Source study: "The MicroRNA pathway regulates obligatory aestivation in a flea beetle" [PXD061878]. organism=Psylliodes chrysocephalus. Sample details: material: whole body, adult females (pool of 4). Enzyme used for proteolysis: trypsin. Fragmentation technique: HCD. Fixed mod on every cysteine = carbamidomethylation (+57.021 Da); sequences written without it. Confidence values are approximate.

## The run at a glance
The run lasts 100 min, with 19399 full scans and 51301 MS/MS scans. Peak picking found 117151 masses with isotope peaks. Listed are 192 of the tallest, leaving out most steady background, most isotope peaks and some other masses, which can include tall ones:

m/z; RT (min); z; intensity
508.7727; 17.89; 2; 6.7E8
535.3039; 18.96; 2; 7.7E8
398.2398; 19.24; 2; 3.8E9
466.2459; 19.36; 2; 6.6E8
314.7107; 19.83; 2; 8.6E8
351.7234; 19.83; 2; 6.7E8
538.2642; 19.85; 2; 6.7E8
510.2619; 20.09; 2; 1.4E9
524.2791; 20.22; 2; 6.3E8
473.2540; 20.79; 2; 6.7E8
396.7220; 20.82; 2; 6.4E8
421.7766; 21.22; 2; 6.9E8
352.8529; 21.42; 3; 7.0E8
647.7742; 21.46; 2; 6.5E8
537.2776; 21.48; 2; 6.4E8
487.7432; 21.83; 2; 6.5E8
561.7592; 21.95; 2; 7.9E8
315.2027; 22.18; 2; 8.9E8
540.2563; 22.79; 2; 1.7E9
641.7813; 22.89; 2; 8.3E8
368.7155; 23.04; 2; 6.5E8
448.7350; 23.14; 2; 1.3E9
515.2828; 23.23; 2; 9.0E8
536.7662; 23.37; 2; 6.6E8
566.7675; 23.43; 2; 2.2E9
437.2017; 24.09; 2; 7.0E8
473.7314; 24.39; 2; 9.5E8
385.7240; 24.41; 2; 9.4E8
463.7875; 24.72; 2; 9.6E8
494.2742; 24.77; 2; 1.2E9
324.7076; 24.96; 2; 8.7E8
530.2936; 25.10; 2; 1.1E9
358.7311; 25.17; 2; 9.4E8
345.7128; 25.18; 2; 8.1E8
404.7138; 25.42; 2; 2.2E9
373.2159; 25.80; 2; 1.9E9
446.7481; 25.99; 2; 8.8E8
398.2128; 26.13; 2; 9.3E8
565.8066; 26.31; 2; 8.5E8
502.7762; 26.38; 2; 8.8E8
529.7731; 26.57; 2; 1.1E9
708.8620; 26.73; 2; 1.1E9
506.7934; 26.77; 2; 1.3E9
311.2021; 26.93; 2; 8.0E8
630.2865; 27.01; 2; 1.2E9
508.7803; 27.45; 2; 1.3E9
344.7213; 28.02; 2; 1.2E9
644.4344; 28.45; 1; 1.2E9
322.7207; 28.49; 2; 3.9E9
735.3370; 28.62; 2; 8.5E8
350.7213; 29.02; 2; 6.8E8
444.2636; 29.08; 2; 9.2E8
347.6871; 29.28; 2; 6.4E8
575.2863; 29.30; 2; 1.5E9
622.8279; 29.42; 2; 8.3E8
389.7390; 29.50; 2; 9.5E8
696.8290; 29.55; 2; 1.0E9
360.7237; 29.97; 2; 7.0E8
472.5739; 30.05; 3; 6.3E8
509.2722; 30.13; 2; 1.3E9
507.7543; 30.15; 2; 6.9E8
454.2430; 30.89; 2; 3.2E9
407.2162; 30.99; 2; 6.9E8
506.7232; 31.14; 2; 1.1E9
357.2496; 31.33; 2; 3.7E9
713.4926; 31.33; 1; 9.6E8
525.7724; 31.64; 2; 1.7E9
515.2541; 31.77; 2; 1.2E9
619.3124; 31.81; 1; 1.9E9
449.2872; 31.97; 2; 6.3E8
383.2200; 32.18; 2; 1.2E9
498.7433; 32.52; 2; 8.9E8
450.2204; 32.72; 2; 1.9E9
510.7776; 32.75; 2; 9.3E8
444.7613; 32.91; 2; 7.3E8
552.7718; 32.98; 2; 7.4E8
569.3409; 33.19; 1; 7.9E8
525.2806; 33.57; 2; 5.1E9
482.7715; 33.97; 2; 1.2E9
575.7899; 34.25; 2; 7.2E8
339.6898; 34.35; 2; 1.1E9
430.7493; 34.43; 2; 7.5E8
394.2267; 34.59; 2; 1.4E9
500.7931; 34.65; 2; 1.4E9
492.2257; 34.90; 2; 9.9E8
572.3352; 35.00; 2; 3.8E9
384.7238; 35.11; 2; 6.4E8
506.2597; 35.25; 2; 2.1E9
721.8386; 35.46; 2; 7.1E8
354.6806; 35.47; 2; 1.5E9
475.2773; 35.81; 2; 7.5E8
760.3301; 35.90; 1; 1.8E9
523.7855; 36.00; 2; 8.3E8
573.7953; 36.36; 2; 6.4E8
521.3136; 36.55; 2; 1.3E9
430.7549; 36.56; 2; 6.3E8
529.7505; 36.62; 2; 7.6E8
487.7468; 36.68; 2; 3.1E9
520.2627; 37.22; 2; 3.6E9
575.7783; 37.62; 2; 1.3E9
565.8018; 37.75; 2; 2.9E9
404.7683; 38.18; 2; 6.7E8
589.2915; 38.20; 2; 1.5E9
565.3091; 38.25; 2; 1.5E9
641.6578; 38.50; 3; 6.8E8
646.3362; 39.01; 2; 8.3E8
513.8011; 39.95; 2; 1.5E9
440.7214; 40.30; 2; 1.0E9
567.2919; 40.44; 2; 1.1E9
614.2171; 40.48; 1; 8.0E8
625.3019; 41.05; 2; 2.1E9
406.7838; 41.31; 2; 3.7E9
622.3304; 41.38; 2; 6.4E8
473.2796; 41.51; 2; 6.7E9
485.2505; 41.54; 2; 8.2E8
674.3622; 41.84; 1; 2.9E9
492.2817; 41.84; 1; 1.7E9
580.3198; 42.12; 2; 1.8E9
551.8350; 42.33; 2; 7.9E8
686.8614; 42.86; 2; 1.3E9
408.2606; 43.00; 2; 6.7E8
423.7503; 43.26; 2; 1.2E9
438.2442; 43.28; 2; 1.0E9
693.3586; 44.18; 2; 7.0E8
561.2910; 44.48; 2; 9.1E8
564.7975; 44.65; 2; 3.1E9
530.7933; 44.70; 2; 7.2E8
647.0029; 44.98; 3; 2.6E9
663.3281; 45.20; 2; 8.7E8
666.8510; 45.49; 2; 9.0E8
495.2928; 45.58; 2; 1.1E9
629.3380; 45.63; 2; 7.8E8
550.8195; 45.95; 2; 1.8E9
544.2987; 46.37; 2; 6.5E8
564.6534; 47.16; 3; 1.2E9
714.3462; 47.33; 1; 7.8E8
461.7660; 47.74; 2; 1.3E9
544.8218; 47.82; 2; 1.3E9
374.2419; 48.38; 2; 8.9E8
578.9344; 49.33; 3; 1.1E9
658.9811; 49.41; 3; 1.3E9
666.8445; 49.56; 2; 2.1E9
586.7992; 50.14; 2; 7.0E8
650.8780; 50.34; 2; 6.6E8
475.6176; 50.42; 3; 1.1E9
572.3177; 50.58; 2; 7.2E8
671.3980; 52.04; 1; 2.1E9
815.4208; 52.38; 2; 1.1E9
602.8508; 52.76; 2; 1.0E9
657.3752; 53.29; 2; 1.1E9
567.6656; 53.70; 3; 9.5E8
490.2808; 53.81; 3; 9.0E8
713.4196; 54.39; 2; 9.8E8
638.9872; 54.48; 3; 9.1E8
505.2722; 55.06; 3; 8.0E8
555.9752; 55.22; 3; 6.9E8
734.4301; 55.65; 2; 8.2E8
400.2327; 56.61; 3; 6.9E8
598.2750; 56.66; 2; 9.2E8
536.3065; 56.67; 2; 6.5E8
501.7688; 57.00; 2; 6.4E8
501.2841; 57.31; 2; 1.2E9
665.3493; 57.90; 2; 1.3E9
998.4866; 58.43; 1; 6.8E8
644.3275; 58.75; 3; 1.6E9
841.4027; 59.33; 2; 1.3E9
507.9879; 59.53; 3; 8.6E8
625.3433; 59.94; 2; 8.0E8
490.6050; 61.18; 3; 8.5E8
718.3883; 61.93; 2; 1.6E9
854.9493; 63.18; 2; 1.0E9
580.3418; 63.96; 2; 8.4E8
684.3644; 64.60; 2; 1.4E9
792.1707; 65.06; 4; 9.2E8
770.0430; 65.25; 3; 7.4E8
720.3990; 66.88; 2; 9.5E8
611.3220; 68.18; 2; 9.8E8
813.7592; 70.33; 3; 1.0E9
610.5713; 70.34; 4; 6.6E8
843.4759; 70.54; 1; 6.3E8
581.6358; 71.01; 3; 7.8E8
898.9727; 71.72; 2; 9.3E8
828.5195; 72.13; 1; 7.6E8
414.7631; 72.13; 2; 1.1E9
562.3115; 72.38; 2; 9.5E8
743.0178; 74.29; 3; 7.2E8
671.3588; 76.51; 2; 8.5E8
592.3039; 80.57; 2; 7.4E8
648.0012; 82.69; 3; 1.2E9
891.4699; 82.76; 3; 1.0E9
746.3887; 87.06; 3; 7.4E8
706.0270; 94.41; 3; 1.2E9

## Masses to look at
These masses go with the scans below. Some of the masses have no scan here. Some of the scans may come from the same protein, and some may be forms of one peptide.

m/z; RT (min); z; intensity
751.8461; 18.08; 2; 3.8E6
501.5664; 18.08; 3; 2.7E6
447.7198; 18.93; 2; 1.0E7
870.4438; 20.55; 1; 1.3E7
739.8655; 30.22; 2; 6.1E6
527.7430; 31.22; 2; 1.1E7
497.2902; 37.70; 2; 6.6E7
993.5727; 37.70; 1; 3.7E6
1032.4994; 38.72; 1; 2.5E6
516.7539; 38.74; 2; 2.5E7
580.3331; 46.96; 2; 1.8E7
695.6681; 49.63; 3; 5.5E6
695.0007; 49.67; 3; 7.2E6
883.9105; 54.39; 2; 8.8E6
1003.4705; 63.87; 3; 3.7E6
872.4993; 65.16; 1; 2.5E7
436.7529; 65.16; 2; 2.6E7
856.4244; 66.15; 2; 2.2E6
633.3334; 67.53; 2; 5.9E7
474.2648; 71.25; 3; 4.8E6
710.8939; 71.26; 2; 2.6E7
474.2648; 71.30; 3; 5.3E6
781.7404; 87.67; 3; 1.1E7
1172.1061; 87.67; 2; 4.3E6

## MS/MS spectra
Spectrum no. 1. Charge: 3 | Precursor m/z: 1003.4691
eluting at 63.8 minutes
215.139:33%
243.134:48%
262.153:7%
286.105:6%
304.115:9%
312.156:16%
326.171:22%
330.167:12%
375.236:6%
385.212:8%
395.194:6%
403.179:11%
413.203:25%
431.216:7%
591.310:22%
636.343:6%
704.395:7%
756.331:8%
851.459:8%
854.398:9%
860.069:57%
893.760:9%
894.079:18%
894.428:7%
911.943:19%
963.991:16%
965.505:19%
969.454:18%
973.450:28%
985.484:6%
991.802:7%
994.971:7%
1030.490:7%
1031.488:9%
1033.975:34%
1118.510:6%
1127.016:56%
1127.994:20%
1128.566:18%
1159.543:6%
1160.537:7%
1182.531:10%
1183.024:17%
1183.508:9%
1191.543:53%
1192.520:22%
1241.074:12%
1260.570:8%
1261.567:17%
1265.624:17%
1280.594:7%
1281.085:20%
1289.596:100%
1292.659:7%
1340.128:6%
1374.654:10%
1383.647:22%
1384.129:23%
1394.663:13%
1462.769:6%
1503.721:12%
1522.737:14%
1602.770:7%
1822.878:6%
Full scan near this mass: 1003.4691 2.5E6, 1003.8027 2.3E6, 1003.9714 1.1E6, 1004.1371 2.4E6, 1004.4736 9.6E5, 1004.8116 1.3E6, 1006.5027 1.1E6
Peptide candidates:
1. LESTPVEWEDSNVQEHYNFISEISR, 0.99
From: Obscurin (PSYICH_LOCUS8494, A0A9P0GFX6)
Ion assignments:
262.153  y2
375.236  y3
591.310  y5
704.395  y6
851.459  y7
965.505  y8
1128.566  y9
1265.624  y10
1394.663  y11
1522.737  y12
1822.878  y15
911.943  y15^2
969.454  y16^2
1033.975  y17^2
1127.016  y18^2
1191.543  y19^2
1241.074  y20^2
1289.596  y21^2
1340.128  y22^2
1383.647  y23^2
243.134  b2
330.167  b3
431.216  b4
1118.510  y18-17^2
1182.531  y19-18^2
1183.024  y19-17^2
1280.594  y21-18^2
1281.085  y21-17^2
312.156  b3-18
413.203  b4-18
215.139  a2
326.171  PVE internal
385.212  STPV internal

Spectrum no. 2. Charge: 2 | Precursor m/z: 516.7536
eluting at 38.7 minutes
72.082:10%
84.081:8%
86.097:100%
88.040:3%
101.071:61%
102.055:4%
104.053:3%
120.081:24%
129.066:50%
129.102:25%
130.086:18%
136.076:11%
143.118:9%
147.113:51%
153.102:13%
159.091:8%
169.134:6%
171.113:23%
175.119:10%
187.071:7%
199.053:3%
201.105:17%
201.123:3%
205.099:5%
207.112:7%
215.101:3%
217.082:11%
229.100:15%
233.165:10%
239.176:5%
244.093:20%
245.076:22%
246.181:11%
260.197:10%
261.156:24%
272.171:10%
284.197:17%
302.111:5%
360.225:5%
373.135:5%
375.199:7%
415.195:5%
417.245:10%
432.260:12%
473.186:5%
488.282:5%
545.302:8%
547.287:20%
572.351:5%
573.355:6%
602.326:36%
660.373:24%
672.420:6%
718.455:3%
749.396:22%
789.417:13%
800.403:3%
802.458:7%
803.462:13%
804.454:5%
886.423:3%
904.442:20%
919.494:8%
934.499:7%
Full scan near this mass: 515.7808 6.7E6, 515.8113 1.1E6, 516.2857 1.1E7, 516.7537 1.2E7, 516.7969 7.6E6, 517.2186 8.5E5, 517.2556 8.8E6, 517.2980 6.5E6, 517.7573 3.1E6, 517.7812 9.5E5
Peptide candidates:
1. GADELDWVK, 0.99
From: Obscurin (PSYICH_LOCUS8494, A0A9P0GFX6)
Ion assignments:
147.113  y1
246.181  y2
432.260  y3
547.287  y4
660.373  y5
789.417  y6
904.442  y7
129.066  b2
244.093  b3
373.135  b4
129.102  y1-18
130.086  y1-17
886.423  y7-18
101.071  a2
187.071  AD internal
217.082  DE-28 internal
245.076  DE internal
302.111  DW internal
415.195  LDW internal
473.186  DELD internal
72.082  immonium V
84.081  immonium K-17
86.097  immonium L/I
88.040  immonium D
102.055  immonium E
159.091  immonium W

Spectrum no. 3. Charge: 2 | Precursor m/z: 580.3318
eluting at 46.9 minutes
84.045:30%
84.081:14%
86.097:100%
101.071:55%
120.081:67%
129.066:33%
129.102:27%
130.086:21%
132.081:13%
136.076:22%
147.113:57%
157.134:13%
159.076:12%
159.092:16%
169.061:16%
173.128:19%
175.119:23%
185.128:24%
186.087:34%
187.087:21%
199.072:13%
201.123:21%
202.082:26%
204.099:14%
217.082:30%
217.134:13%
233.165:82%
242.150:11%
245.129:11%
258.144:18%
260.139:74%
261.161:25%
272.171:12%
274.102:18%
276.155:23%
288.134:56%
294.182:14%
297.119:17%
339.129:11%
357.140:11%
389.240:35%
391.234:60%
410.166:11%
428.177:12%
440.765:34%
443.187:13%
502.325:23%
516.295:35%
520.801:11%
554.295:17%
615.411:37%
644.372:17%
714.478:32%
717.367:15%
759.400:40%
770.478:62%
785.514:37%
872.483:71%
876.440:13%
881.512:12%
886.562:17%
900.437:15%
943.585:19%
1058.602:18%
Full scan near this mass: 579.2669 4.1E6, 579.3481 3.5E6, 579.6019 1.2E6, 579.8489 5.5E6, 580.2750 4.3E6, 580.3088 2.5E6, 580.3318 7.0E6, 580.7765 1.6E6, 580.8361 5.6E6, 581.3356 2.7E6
Peptide candidates:
1. TN(deam)GTAVLILEK, 0.99
From: Obscurin (PSYICH_LOCUS8494, A0A9P0GFX6)
Ion assignments:
147.113  y1
276.155  y2
389.240  y3
502.325  y4
615.411  y5
714.478  y6
785.514  y7
886.562  y8
943.585  y9
1058.602  y10
217.082  b2
274.102  b3
129.102  y1-18
130.086  y1-17
258.144  y2-18
520.801  y10-18^2
199.072  b2-18
357.140  b4-18
428.177  b5-18
84.045  immonium E-18
84.081  immonium K-17
86.097  immonium L/I

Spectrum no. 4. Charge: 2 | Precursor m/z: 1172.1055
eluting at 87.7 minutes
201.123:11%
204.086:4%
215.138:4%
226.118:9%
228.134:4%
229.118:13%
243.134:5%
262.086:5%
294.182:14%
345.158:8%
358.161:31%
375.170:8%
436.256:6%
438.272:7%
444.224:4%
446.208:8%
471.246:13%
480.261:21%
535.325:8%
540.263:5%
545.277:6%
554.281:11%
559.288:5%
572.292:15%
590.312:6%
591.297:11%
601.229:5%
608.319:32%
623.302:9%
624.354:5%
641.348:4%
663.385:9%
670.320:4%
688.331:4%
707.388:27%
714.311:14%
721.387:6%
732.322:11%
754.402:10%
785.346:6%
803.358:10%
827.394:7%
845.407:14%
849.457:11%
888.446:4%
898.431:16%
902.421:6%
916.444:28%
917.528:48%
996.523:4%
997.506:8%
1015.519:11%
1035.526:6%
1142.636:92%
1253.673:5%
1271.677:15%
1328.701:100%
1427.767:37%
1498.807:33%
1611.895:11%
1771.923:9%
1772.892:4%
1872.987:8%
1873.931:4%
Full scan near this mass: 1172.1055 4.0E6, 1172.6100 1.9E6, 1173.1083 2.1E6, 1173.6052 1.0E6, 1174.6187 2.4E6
Peptide candidates:
1. DLELTCLAVGEPQPIVQWFK, 0.99
From: Obscurin (PSYICH_LOCUS8494, A0A9P0GFX6)
Ion assignments:
294.182  y2
480.261  y3
608.319  y4
707.388  y5
917.528  y7
1142.636  y9
1271.677  y10
1328.701  y11
1427.767  y12
1498.807  y13
1611.895  y14
1771.923  y15
229.118  b2
358.161  b3
471.246  b4
572.292  b5
732.322  b6
845.407  b7
916.444  b8
1015.519  b9
590.312  y4-18
591.297  y4-17
1253.673  y10-18
554.281  b5-18
714.311  b6-18
827.394  b7-18
898.431  b8-18
997.506  b9-18
201.123  a2
888.446  a8
215.138  LT internal
226.118  PQ internal
228.134  VQ internal
243.134  LE internal
262.086  TC internal
345.158  CLA internal
375.170  LTC internal
436.256  PQPI internal
438.272  QPIV internal
446.208  TCLA internal
535.325  PQPIV internal
624.354  PIVQW internal
663.385  PQPIVQ internal

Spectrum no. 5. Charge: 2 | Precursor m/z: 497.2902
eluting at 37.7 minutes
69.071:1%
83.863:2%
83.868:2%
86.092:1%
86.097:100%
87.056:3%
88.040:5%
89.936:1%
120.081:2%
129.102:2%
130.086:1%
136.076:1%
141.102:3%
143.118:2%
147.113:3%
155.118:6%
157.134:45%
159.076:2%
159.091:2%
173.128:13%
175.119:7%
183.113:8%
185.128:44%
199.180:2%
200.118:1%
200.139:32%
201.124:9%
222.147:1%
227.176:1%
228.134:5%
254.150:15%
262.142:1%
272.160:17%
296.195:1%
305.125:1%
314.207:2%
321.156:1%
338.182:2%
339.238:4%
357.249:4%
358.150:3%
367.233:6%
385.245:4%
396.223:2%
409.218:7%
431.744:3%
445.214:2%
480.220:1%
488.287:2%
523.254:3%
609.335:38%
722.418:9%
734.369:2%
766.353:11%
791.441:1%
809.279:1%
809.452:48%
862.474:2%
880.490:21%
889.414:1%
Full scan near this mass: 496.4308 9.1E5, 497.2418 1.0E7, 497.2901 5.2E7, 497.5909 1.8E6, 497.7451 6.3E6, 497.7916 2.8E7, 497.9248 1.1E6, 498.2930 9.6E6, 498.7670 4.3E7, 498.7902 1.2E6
Peptide candidates:
1. IASLLSAYR, 0.99
From: Obscurin (PSYICH_LOCUS8494, A0A9P0GFX6)
Ion assignments:
175.119  y1
338.182  y2
409.218  y3
609.335  y5
722.418  y6
809.452  y7
880.490  y8
185.128  b2
272.160  b3
385.245  b4
321.156  y2-17
791.441  y7-18
396.223  y7-18^2
862.474  y8-18
431.744  y8-18^2
254.150  b3-18
367.233  b4-18
157.134  a2
357.249  a4
488.287  precursor-18^2
159.076  AS internal
173.128  SL-28 internal
183.113  SL-18 internal
199.180  LL-28 internal
201.124  SL internal
227.176  LL internal
296.195  SLL-18 internal
314.207  SLL internal
86.097  immonium L/I
136.076  immonium Y

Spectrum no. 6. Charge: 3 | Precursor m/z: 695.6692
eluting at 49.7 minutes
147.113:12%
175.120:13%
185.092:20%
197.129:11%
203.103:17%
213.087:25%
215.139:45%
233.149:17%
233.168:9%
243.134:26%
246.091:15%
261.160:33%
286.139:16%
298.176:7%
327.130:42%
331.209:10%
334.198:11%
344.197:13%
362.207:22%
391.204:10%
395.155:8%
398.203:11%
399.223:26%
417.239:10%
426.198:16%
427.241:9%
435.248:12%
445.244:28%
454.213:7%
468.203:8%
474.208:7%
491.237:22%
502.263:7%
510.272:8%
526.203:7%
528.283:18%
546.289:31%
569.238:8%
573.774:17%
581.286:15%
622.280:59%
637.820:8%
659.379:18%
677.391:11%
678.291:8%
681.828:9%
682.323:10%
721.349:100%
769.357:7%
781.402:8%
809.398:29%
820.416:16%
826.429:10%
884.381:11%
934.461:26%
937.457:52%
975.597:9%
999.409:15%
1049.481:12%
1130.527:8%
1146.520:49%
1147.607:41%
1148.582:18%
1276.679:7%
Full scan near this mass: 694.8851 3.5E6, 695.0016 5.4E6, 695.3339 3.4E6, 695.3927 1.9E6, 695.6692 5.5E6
Peptide candidates:
1. GLCHLDLQPDNVVMCGVR as its M+2 isotope, 0.99
From: Obscurin (PSYICH_LOCUS8494, A0A9P0GFX6)
Ion assignments:
175.120  y1
331.209  y3
491.237  y4
622.280  y5
721.349  y6
820.416  y7
934.461  y8
1049.481  y9
573.774  y10^2
468.203  b4
581.286  b5
809.398  b7
937.457  b8
681.828  b12^2
474.208  y4-17
781.402  a7
327.130  PDN internal
426.198  PDNV internal
682.323  b12^2 13C

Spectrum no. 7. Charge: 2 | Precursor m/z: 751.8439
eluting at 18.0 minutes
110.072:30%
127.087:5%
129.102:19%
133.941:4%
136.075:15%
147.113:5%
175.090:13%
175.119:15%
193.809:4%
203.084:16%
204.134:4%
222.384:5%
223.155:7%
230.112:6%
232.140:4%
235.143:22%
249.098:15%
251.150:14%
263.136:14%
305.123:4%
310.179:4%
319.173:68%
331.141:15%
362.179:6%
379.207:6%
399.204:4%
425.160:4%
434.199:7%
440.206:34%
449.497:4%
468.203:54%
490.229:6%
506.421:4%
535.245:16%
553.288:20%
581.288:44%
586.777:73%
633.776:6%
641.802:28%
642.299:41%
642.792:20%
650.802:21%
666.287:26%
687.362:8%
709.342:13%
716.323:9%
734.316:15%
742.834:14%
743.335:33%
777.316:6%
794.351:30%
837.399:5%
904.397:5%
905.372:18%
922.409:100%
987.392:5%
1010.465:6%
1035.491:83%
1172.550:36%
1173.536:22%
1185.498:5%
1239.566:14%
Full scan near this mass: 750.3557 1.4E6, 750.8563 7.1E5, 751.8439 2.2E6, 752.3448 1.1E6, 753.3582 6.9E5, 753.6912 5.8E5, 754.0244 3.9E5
Peptide candidates:
1. AMQHLQQMTDSGR, 0.99
From: Obscurin (PSYICH_LOCUS8494, A0A9P0GFX6)
Ion assignments:
175.119  y1
232.140  y2
319.173  y3
434.199  y4
535.245  y5
666.287  y6
794.351  y7
922.409  y8
1035.491  y9
1172.550  y10
586.777  y10^2
650.802  y11^2
716.323  y12^2
203.084  b2
331.141  b3
468.203  b4
581.288  b5
709.342  b6
837.399  b7
777.316  y7-17
904.397  y8-18
905.372  y8-17
641.802  y11-18^2
642.299  y11-17^2
175.090  a2
440.206  a4
553.288  a5
742.834  precursor-18^2
743.335  precursor-17^2
223.155  HL-28 internal
251.150  HL internal
379.207  QHL internal
110.072  immonium H

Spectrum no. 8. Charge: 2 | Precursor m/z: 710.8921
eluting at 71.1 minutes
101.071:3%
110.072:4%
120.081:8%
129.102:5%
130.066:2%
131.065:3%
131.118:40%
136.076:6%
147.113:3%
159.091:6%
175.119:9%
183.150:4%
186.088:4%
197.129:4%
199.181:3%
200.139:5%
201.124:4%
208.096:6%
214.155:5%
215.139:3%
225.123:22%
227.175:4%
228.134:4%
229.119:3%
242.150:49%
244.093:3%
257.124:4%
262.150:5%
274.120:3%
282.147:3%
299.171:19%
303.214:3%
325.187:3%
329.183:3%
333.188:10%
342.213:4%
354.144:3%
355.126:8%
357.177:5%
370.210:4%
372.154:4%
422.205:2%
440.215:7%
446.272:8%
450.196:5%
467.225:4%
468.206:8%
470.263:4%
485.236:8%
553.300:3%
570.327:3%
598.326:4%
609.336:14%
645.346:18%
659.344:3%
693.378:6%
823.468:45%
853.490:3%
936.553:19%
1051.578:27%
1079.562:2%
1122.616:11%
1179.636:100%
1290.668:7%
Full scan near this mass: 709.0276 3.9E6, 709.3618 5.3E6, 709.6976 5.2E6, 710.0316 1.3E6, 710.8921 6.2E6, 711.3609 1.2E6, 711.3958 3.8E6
Peptide candidates:
1. LQGADILTYLASR, 0.99
From: Obscurin (PSYICH_LOCUS8494, A0A9P0GFX6)
Ion assignments:
175.119  y1
262.150  y2
333.188  y3
446.272  y4
609.336  y5
823.468  y7
936.553  y8
1051.578  y9
1122.616  y10
1179.636  y11
242.150  b2
299.171  b3
370.210  b4
485.236  b5
598.326  b6
553.300  y10-17^2
1290.668  y12-17
645.346  y12-18^2
225.123  b2-17
282.147  b3-17
467.225  b5-18
468.206  b5-17
214.155  a2
342.213  a4
570.327  a6
186.088  QG internal
197.129  LT-18 internal
199.181  IL-28 internal
201.124  DI-28 internal
215.139  LT internal
227.175  IL internal
229.119  DI internal
244.093  GAD internal
257.124  QGA internal
357.177  GADI internal
372.154  QGAD internal
101.071  immonium Q
136.076  immonium Y

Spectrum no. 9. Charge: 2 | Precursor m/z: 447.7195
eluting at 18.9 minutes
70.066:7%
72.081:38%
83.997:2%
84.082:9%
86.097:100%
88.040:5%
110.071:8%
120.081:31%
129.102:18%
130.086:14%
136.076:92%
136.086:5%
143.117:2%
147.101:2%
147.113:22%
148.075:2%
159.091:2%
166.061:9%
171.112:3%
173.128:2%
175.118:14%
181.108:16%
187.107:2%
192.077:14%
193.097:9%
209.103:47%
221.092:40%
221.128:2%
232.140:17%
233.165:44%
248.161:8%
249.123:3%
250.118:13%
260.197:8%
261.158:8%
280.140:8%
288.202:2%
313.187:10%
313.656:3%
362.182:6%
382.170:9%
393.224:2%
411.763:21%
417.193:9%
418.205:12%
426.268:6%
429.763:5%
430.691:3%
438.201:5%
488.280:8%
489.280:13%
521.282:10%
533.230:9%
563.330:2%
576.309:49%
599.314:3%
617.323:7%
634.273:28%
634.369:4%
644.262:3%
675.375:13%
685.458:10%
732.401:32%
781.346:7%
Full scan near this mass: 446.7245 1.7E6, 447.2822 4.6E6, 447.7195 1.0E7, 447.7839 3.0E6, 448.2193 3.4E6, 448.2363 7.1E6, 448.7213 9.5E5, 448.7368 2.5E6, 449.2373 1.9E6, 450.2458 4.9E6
Peptide candidates:
1. IFTDADGR, 0.90
From: Obscurin (PSYICH_LOCUS8494, A0A9P0GFX6)
Ion assignments:
175.118  y1
232.140  y2
418.205  y4
533.230  y5
634.273  y6
781.346  y7
261.158  b2
382.170  y7-18^2
233.165  a2
86.097  immonium L/I
88.040  immonium D
120.081  immonium F

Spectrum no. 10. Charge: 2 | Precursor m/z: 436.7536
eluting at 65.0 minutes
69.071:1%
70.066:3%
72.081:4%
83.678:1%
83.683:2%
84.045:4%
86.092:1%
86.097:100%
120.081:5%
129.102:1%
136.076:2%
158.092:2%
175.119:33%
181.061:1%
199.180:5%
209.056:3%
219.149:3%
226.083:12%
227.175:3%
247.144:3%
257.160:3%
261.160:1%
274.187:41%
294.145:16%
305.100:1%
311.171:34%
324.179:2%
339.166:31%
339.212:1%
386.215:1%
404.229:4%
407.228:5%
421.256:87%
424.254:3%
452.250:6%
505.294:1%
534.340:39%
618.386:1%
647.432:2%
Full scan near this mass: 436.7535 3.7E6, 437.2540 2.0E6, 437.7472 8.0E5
Peptide candidates:
1. (pyro)-QNILFVR, 0.98
From: Obscurin (PSYICH_LOCUS8494, A0A9P0GFX6)
Ion assignments:
175.119  y1
274.187  y2
421.256  y3
534.340  y4
226.083  b2
339.166  b3
452.250  b4
158.092  y1-17
257.160  y2-17
404.229  y3-17
209.056  b2-17
84.045  a1
311.171  a3
424.254  a4
199.180  IL-28 internal
219.149  FV-28 internal
227.175  IL internal
247.144  FV internal
261.160  LF internal
72.081  immonium V
86.097  immonium L/I
120.081  immonium F

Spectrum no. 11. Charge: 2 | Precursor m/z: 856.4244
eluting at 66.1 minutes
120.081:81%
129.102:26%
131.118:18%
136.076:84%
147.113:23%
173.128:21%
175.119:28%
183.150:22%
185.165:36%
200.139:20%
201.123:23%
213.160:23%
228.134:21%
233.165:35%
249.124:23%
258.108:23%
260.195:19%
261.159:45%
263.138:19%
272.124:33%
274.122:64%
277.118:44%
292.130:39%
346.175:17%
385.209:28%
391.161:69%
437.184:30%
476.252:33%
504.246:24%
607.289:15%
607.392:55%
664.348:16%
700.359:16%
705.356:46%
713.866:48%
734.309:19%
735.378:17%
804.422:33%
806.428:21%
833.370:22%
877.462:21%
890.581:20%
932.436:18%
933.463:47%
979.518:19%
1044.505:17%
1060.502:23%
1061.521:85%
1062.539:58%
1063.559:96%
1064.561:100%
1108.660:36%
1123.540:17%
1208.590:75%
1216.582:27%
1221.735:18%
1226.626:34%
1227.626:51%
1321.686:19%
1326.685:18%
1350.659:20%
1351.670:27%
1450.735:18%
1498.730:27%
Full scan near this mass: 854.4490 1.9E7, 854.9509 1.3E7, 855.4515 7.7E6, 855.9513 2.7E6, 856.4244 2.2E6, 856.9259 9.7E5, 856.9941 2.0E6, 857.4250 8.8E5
Peptide candidates:
1. FENLFQEVTQEATR, 0.90
From: Obscurin (PSYICH_LOCUS8494, A0A9P0GFX6)
Ion assignments:
175.119  y1
476.252  y4
705.356  y6
804.422  y7
933.463  y8
1061.521  y9
1208.590  y10
1321.686  y11
277.118  b2
391.161  b3
504.246  b4
1044.505  y9-17
249.124  a2
120.081  immonium F

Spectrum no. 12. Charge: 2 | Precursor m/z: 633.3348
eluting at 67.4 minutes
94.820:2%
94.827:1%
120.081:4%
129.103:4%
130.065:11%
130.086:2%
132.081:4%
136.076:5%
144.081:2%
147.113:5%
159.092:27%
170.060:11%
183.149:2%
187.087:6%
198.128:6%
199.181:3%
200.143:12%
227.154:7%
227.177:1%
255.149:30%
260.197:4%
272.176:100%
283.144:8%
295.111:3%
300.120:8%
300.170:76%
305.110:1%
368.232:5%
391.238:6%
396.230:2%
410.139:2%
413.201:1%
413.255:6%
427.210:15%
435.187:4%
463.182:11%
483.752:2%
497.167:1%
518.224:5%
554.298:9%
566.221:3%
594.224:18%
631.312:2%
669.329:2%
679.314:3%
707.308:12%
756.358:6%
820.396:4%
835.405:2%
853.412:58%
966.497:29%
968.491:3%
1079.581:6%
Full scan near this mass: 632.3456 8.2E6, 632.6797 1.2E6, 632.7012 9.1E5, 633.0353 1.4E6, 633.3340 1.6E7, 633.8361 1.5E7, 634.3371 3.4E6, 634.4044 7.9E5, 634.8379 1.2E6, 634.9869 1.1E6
Peptide candidates:
1. WLLPSDYMIK, 0.99
From: Obscurin (PSYICH_LOCUS8494, A0A9P0GFX6)
Ion assignments:
147.113  y1
260.197  y2
391.238  y3
554.298  y4
669.329  y5
756.358  y6
853.412  y7
427.210  y7^2
966.497  y8
483.752  y8^2
1079.581  y9
300.170  b2
413.255  b3
129.103  y1-18
130.086  y1-17
835.405  y7-18
272.176  a2
199.181  LL-28 internal
227.177  LL internal
295.111  YM internal
300.120  PSD internal
410.139  DYM internal
413.201  LPSD internal
463.182  PSDY internal
497.167  SDYM internal
594.224  PSDYM internal
707.308  PSDYMI internal
136.076  immonium Y
159.092  immonium W

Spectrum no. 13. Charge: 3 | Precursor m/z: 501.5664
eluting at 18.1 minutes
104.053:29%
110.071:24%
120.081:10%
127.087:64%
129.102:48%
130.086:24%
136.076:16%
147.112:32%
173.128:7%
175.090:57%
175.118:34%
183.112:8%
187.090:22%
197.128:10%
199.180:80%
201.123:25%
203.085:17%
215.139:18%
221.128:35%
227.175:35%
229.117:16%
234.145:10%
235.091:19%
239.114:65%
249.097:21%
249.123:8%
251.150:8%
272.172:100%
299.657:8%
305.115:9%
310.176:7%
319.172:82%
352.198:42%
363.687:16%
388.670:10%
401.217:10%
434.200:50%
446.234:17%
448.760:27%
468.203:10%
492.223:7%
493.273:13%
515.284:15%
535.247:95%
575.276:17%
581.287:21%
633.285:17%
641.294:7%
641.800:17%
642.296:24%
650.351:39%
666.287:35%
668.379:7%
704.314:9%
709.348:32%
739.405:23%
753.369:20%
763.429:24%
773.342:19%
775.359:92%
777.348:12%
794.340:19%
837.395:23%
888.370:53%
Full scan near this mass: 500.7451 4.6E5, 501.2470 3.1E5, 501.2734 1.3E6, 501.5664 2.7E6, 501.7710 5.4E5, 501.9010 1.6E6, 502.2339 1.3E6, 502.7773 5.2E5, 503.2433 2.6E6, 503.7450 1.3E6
Same neutral mass as scan 7, in a different charge state and at about the same time. The peaks in common include that scan's b6, b7, y1, y3, y4, y5, y6 and y7.
Peptide candidates:
1. AMQHLQQMTDSGR, 0.99
From: Obscurin (PSYICH_LOCUS8494, A0A9P0GFX6)
Ion assignments:
175.118  y1
319.172  y3
434.200  y4
535.247  y5
666.287  y6
794.340  y7
203.085  b2
468.203  b4
581.287  b5
709.348  b6
837.395  b7
388.670  y7-18^2
641.800  y11-18^2
642.296  y11-17^2
175.090  a2
104.053  immonium M
110.071  immonium H

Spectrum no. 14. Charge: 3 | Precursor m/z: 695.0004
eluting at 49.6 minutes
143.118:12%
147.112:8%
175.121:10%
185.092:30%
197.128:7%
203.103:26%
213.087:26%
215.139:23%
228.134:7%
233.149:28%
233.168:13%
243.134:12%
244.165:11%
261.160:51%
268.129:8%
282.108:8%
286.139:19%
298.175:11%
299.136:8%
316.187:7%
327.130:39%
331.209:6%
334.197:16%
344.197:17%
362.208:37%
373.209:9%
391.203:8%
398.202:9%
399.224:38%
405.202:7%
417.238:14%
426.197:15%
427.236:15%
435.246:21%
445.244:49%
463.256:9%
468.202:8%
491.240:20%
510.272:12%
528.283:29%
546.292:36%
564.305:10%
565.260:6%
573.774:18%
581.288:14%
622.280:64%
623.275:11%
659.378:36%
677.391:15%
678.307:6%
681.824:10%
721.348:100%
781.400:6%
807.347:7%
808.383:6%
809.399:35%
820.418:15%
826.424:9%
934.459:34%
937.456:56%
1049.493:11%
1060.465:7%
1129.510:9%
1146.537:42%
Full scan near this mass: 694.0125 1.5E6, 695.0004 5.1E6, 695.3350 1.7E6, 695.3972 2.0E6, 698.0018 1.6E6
Peptide candidates:
1. GLCHLDLQPDNVVMCGVR, 0.99
From: Obscurin (PSYICH_LOCUS8494, A0A9P0GFX6)
Ion assignments:
175.121  y1
331.209  y3
491.240  y4
622.280  y5
721.348  y6
820.418  y7
934.459  y8
1049.493  y9
1146.537  y10
573.774  y10^2
468.202  b4
581.288  b5
809.399  b7
405.202  b7^2
937.456  b8
681.824  b12^2
1129.510  y10-17
565.260  y10-17^2
678.307  b6-18
143.118  a2
781.400  a7
327.130  PDN internal
426.197  PDNV internal

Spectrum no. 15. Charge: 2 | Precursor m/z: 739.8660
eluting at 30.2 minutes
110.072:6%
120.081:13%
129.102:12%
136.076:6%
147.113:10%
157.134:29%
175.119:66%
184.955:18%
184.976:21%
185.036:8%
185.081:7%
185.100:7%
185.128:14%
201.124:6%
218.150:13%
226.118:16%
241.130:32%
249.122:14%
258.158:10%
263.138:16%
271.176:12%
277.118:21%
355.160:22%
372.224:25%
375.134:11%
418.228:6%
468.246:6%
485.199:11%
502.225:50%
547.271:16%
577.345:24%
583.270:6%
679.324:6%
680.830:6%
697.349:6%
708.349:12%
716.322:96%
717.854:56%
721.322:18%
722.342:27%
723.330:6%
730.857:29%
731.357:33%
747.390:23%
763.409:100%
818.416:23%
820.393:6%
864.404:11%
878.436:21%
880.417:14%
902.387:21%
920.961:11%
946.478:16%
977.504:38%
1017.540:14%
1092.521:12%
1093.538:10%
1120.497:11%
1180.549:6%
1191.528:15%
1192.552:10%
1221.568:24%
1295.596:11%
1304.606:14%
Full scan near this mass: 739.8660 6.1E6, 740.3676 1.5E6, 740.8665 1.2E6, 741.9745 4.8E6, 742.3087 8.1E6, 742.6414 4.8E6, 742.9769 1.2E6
Peptide candidates:
1. TREDVDGEFAALR, 0.99
From: Obscurin (PSYICH_LOCUS8494, A0A9P0GFX6)
Ion assignments:
175.119  y1
577.345  y5
763.409  y7
878.436  y8
977.504  y9
1092.521  y10
1221.568  y11
258.158  b2
502.225  b4
716.322  b6
902.387  b8
1120.497  b10
1191.528  b11
1304.606  b12
271.176  y2-17
680.830  y12-17^2
241.130  b2-17
485.199  b4-17
730.857  precursor-18^2
731.357  precursor-17^2
157.134  AL-28 internal
185.128  AL internal
249.122  EF-28 internal
277.118  EF internal
120.081  immonium F

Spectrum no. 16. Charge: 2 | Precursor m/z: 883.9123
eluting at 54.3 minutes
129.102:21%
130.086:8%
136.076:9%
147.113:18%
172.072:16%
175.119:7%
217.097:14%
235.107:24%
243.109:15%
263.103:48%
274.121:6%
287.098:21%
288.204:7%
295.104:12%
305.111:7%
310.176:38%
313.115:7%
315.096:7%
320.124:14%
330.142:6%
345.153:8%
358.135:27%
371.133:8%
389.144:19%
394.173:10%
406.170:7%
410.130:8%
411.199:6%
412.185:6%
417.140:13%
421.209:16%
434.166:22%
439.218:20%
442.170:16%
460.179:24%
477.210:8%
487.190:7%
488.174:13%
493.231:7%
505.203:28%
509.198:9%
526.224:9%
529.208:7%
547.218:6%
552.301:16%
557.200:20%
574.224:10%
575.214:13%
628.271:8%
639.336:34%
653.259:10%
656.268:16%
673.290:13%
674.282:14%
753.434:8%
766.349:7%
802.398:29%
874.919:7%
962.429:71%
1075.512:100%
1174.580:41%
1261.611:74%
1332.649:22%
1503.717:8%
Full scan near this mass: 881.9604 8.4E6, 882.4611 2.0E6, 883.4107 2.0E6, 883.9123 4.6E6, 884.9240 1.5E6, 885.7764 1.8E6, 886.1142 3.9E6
Peptide candidates:
1. FDGNASVICYSLEYK as its M+1 isotope, 0.99
From: Obscurin (PSYICH_LOCUS8494, A0A9P0GFX6)
Ion assignments:
147.113  y1
310.176  y2
439.218  y3
552.301  y4
639.336  y5
802.398  y6
962.429  y7
1075.512  y8
1174.580  y9
1261.611  y10
1332.649  y11
1503.717  y13
263.103  b2
320.124  b3
434.166  b4
505.203  b5
129.102  y1-18
130.086  y1-17
421.209  y3-18
417.140  b4-17
487.190  b5-18
488.174  b5-17
574.224  b6-18
575.214  b6-17
673.290  b7-18
674.282  b7-17
235.107  a2
406.170  a4
477.210  a5
172.072  GN internal
243.109  GNA internal
274.121  IC internal
287.098  DGN internal
330.142  GNAS internal
358.135  DGNA internal
493.231  YSLE internal
136.076  immonium Y

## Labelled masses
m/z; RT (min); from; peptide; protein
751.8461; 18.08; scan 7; AMQHLQQMTDSGR; Obscurin (A0A9P0GFX6)
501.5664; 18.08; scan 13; AMQHLQQMTDSGR; Obscurin (A0A9P0GFX6)
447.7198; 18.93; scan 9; IFTDADGR; Obscurin (A0A9P0GFX6)
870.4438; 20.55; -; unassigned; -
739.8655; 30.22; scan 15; TREDVDGEFAALR; Obscurin (A0A9P0GFX6)
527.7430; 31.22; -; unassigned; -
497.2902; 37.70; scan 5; IASLLSAYR; Obscurin (A0A9P0GFX6)
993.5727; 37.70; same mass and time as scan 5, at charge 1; IASLLSAYR; Obscurin (A0A9P0GFX6)
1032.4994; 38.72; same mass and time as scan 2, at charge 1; GADELDWVK; Obscurin (A0A9P0GFX6)
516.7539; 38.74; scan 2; GADELDWVK; Obscurin (A0A9P0GFX6)
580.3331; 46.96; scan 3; TN(deam)GTAVLILEK; Obscurin (A0A9P0GFX6)
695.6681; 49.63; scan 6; GLCHLDLQPDNVVMCGVR as its M+2 isotope; Obscurin (A0A9P0GFX6)
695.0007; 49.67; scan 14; GLCHLDLQPDNVVMCGVR; Obscurin (A0A9P0GFX6)
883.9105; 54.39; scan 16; FDGNASVICYSLEYK as its M+1 isotope; Obscurin (A0A9P0GFX6)
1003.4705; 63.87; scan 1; LESTPVEWEDSNVQEHYNFISEISR; Obscurin (A0A9P0GFX6)
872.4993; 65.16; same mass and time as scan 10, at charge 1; (pyro)-QNILFVR; Obscurin (A0A9P0GFX6)
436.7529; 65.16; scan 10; (pyro)-QNILFVR; Obscurin (A0A9P0GFX6)
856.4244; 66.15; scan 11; FENLFQEVTQEATR; Obscurin (A0A9P0GFX6)
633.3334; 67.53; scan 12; WLLPSDYMIK; Obscurin (A0A9P0GFX6)
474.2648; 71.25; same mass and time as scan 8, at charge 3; LQGADILTYLASR; Obscurin (A0A9P0GFX6)
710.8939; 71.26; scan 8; LQGADILTYLASR; Obscurin (A0A9P0GFX6)
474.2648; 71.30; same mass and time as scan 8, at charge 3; LQGADILTYLASR; Obscurin (A0A9P0GFX6)
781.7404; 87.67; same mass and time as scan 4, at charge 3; DLELTCLAVGEPQPIVQWFK; Obscurin (A0A9P0GFX6)
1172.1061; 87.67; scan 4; DLELTCLAVGEPQPIVQWFK; Obscurin (A0A9P0GFX6)

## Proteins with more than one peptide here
- Scans 1, 2, 3, 4, 5, 6, 7, 8, 9, 10, 11, 12, 13, 14, 15 and 16: 14 peptides of Obscurin (PSYICH_LOCUS8494, A0A9P0GFX6). These scans cover residues 3898-3917, 3930-3937, 4001-4024, 4082-4094, 4108-4132, 4161-4173, 4180-4212, 4238-4255, 4329-4335, 4338-4351 and 4375-4384 of its 4436 residues.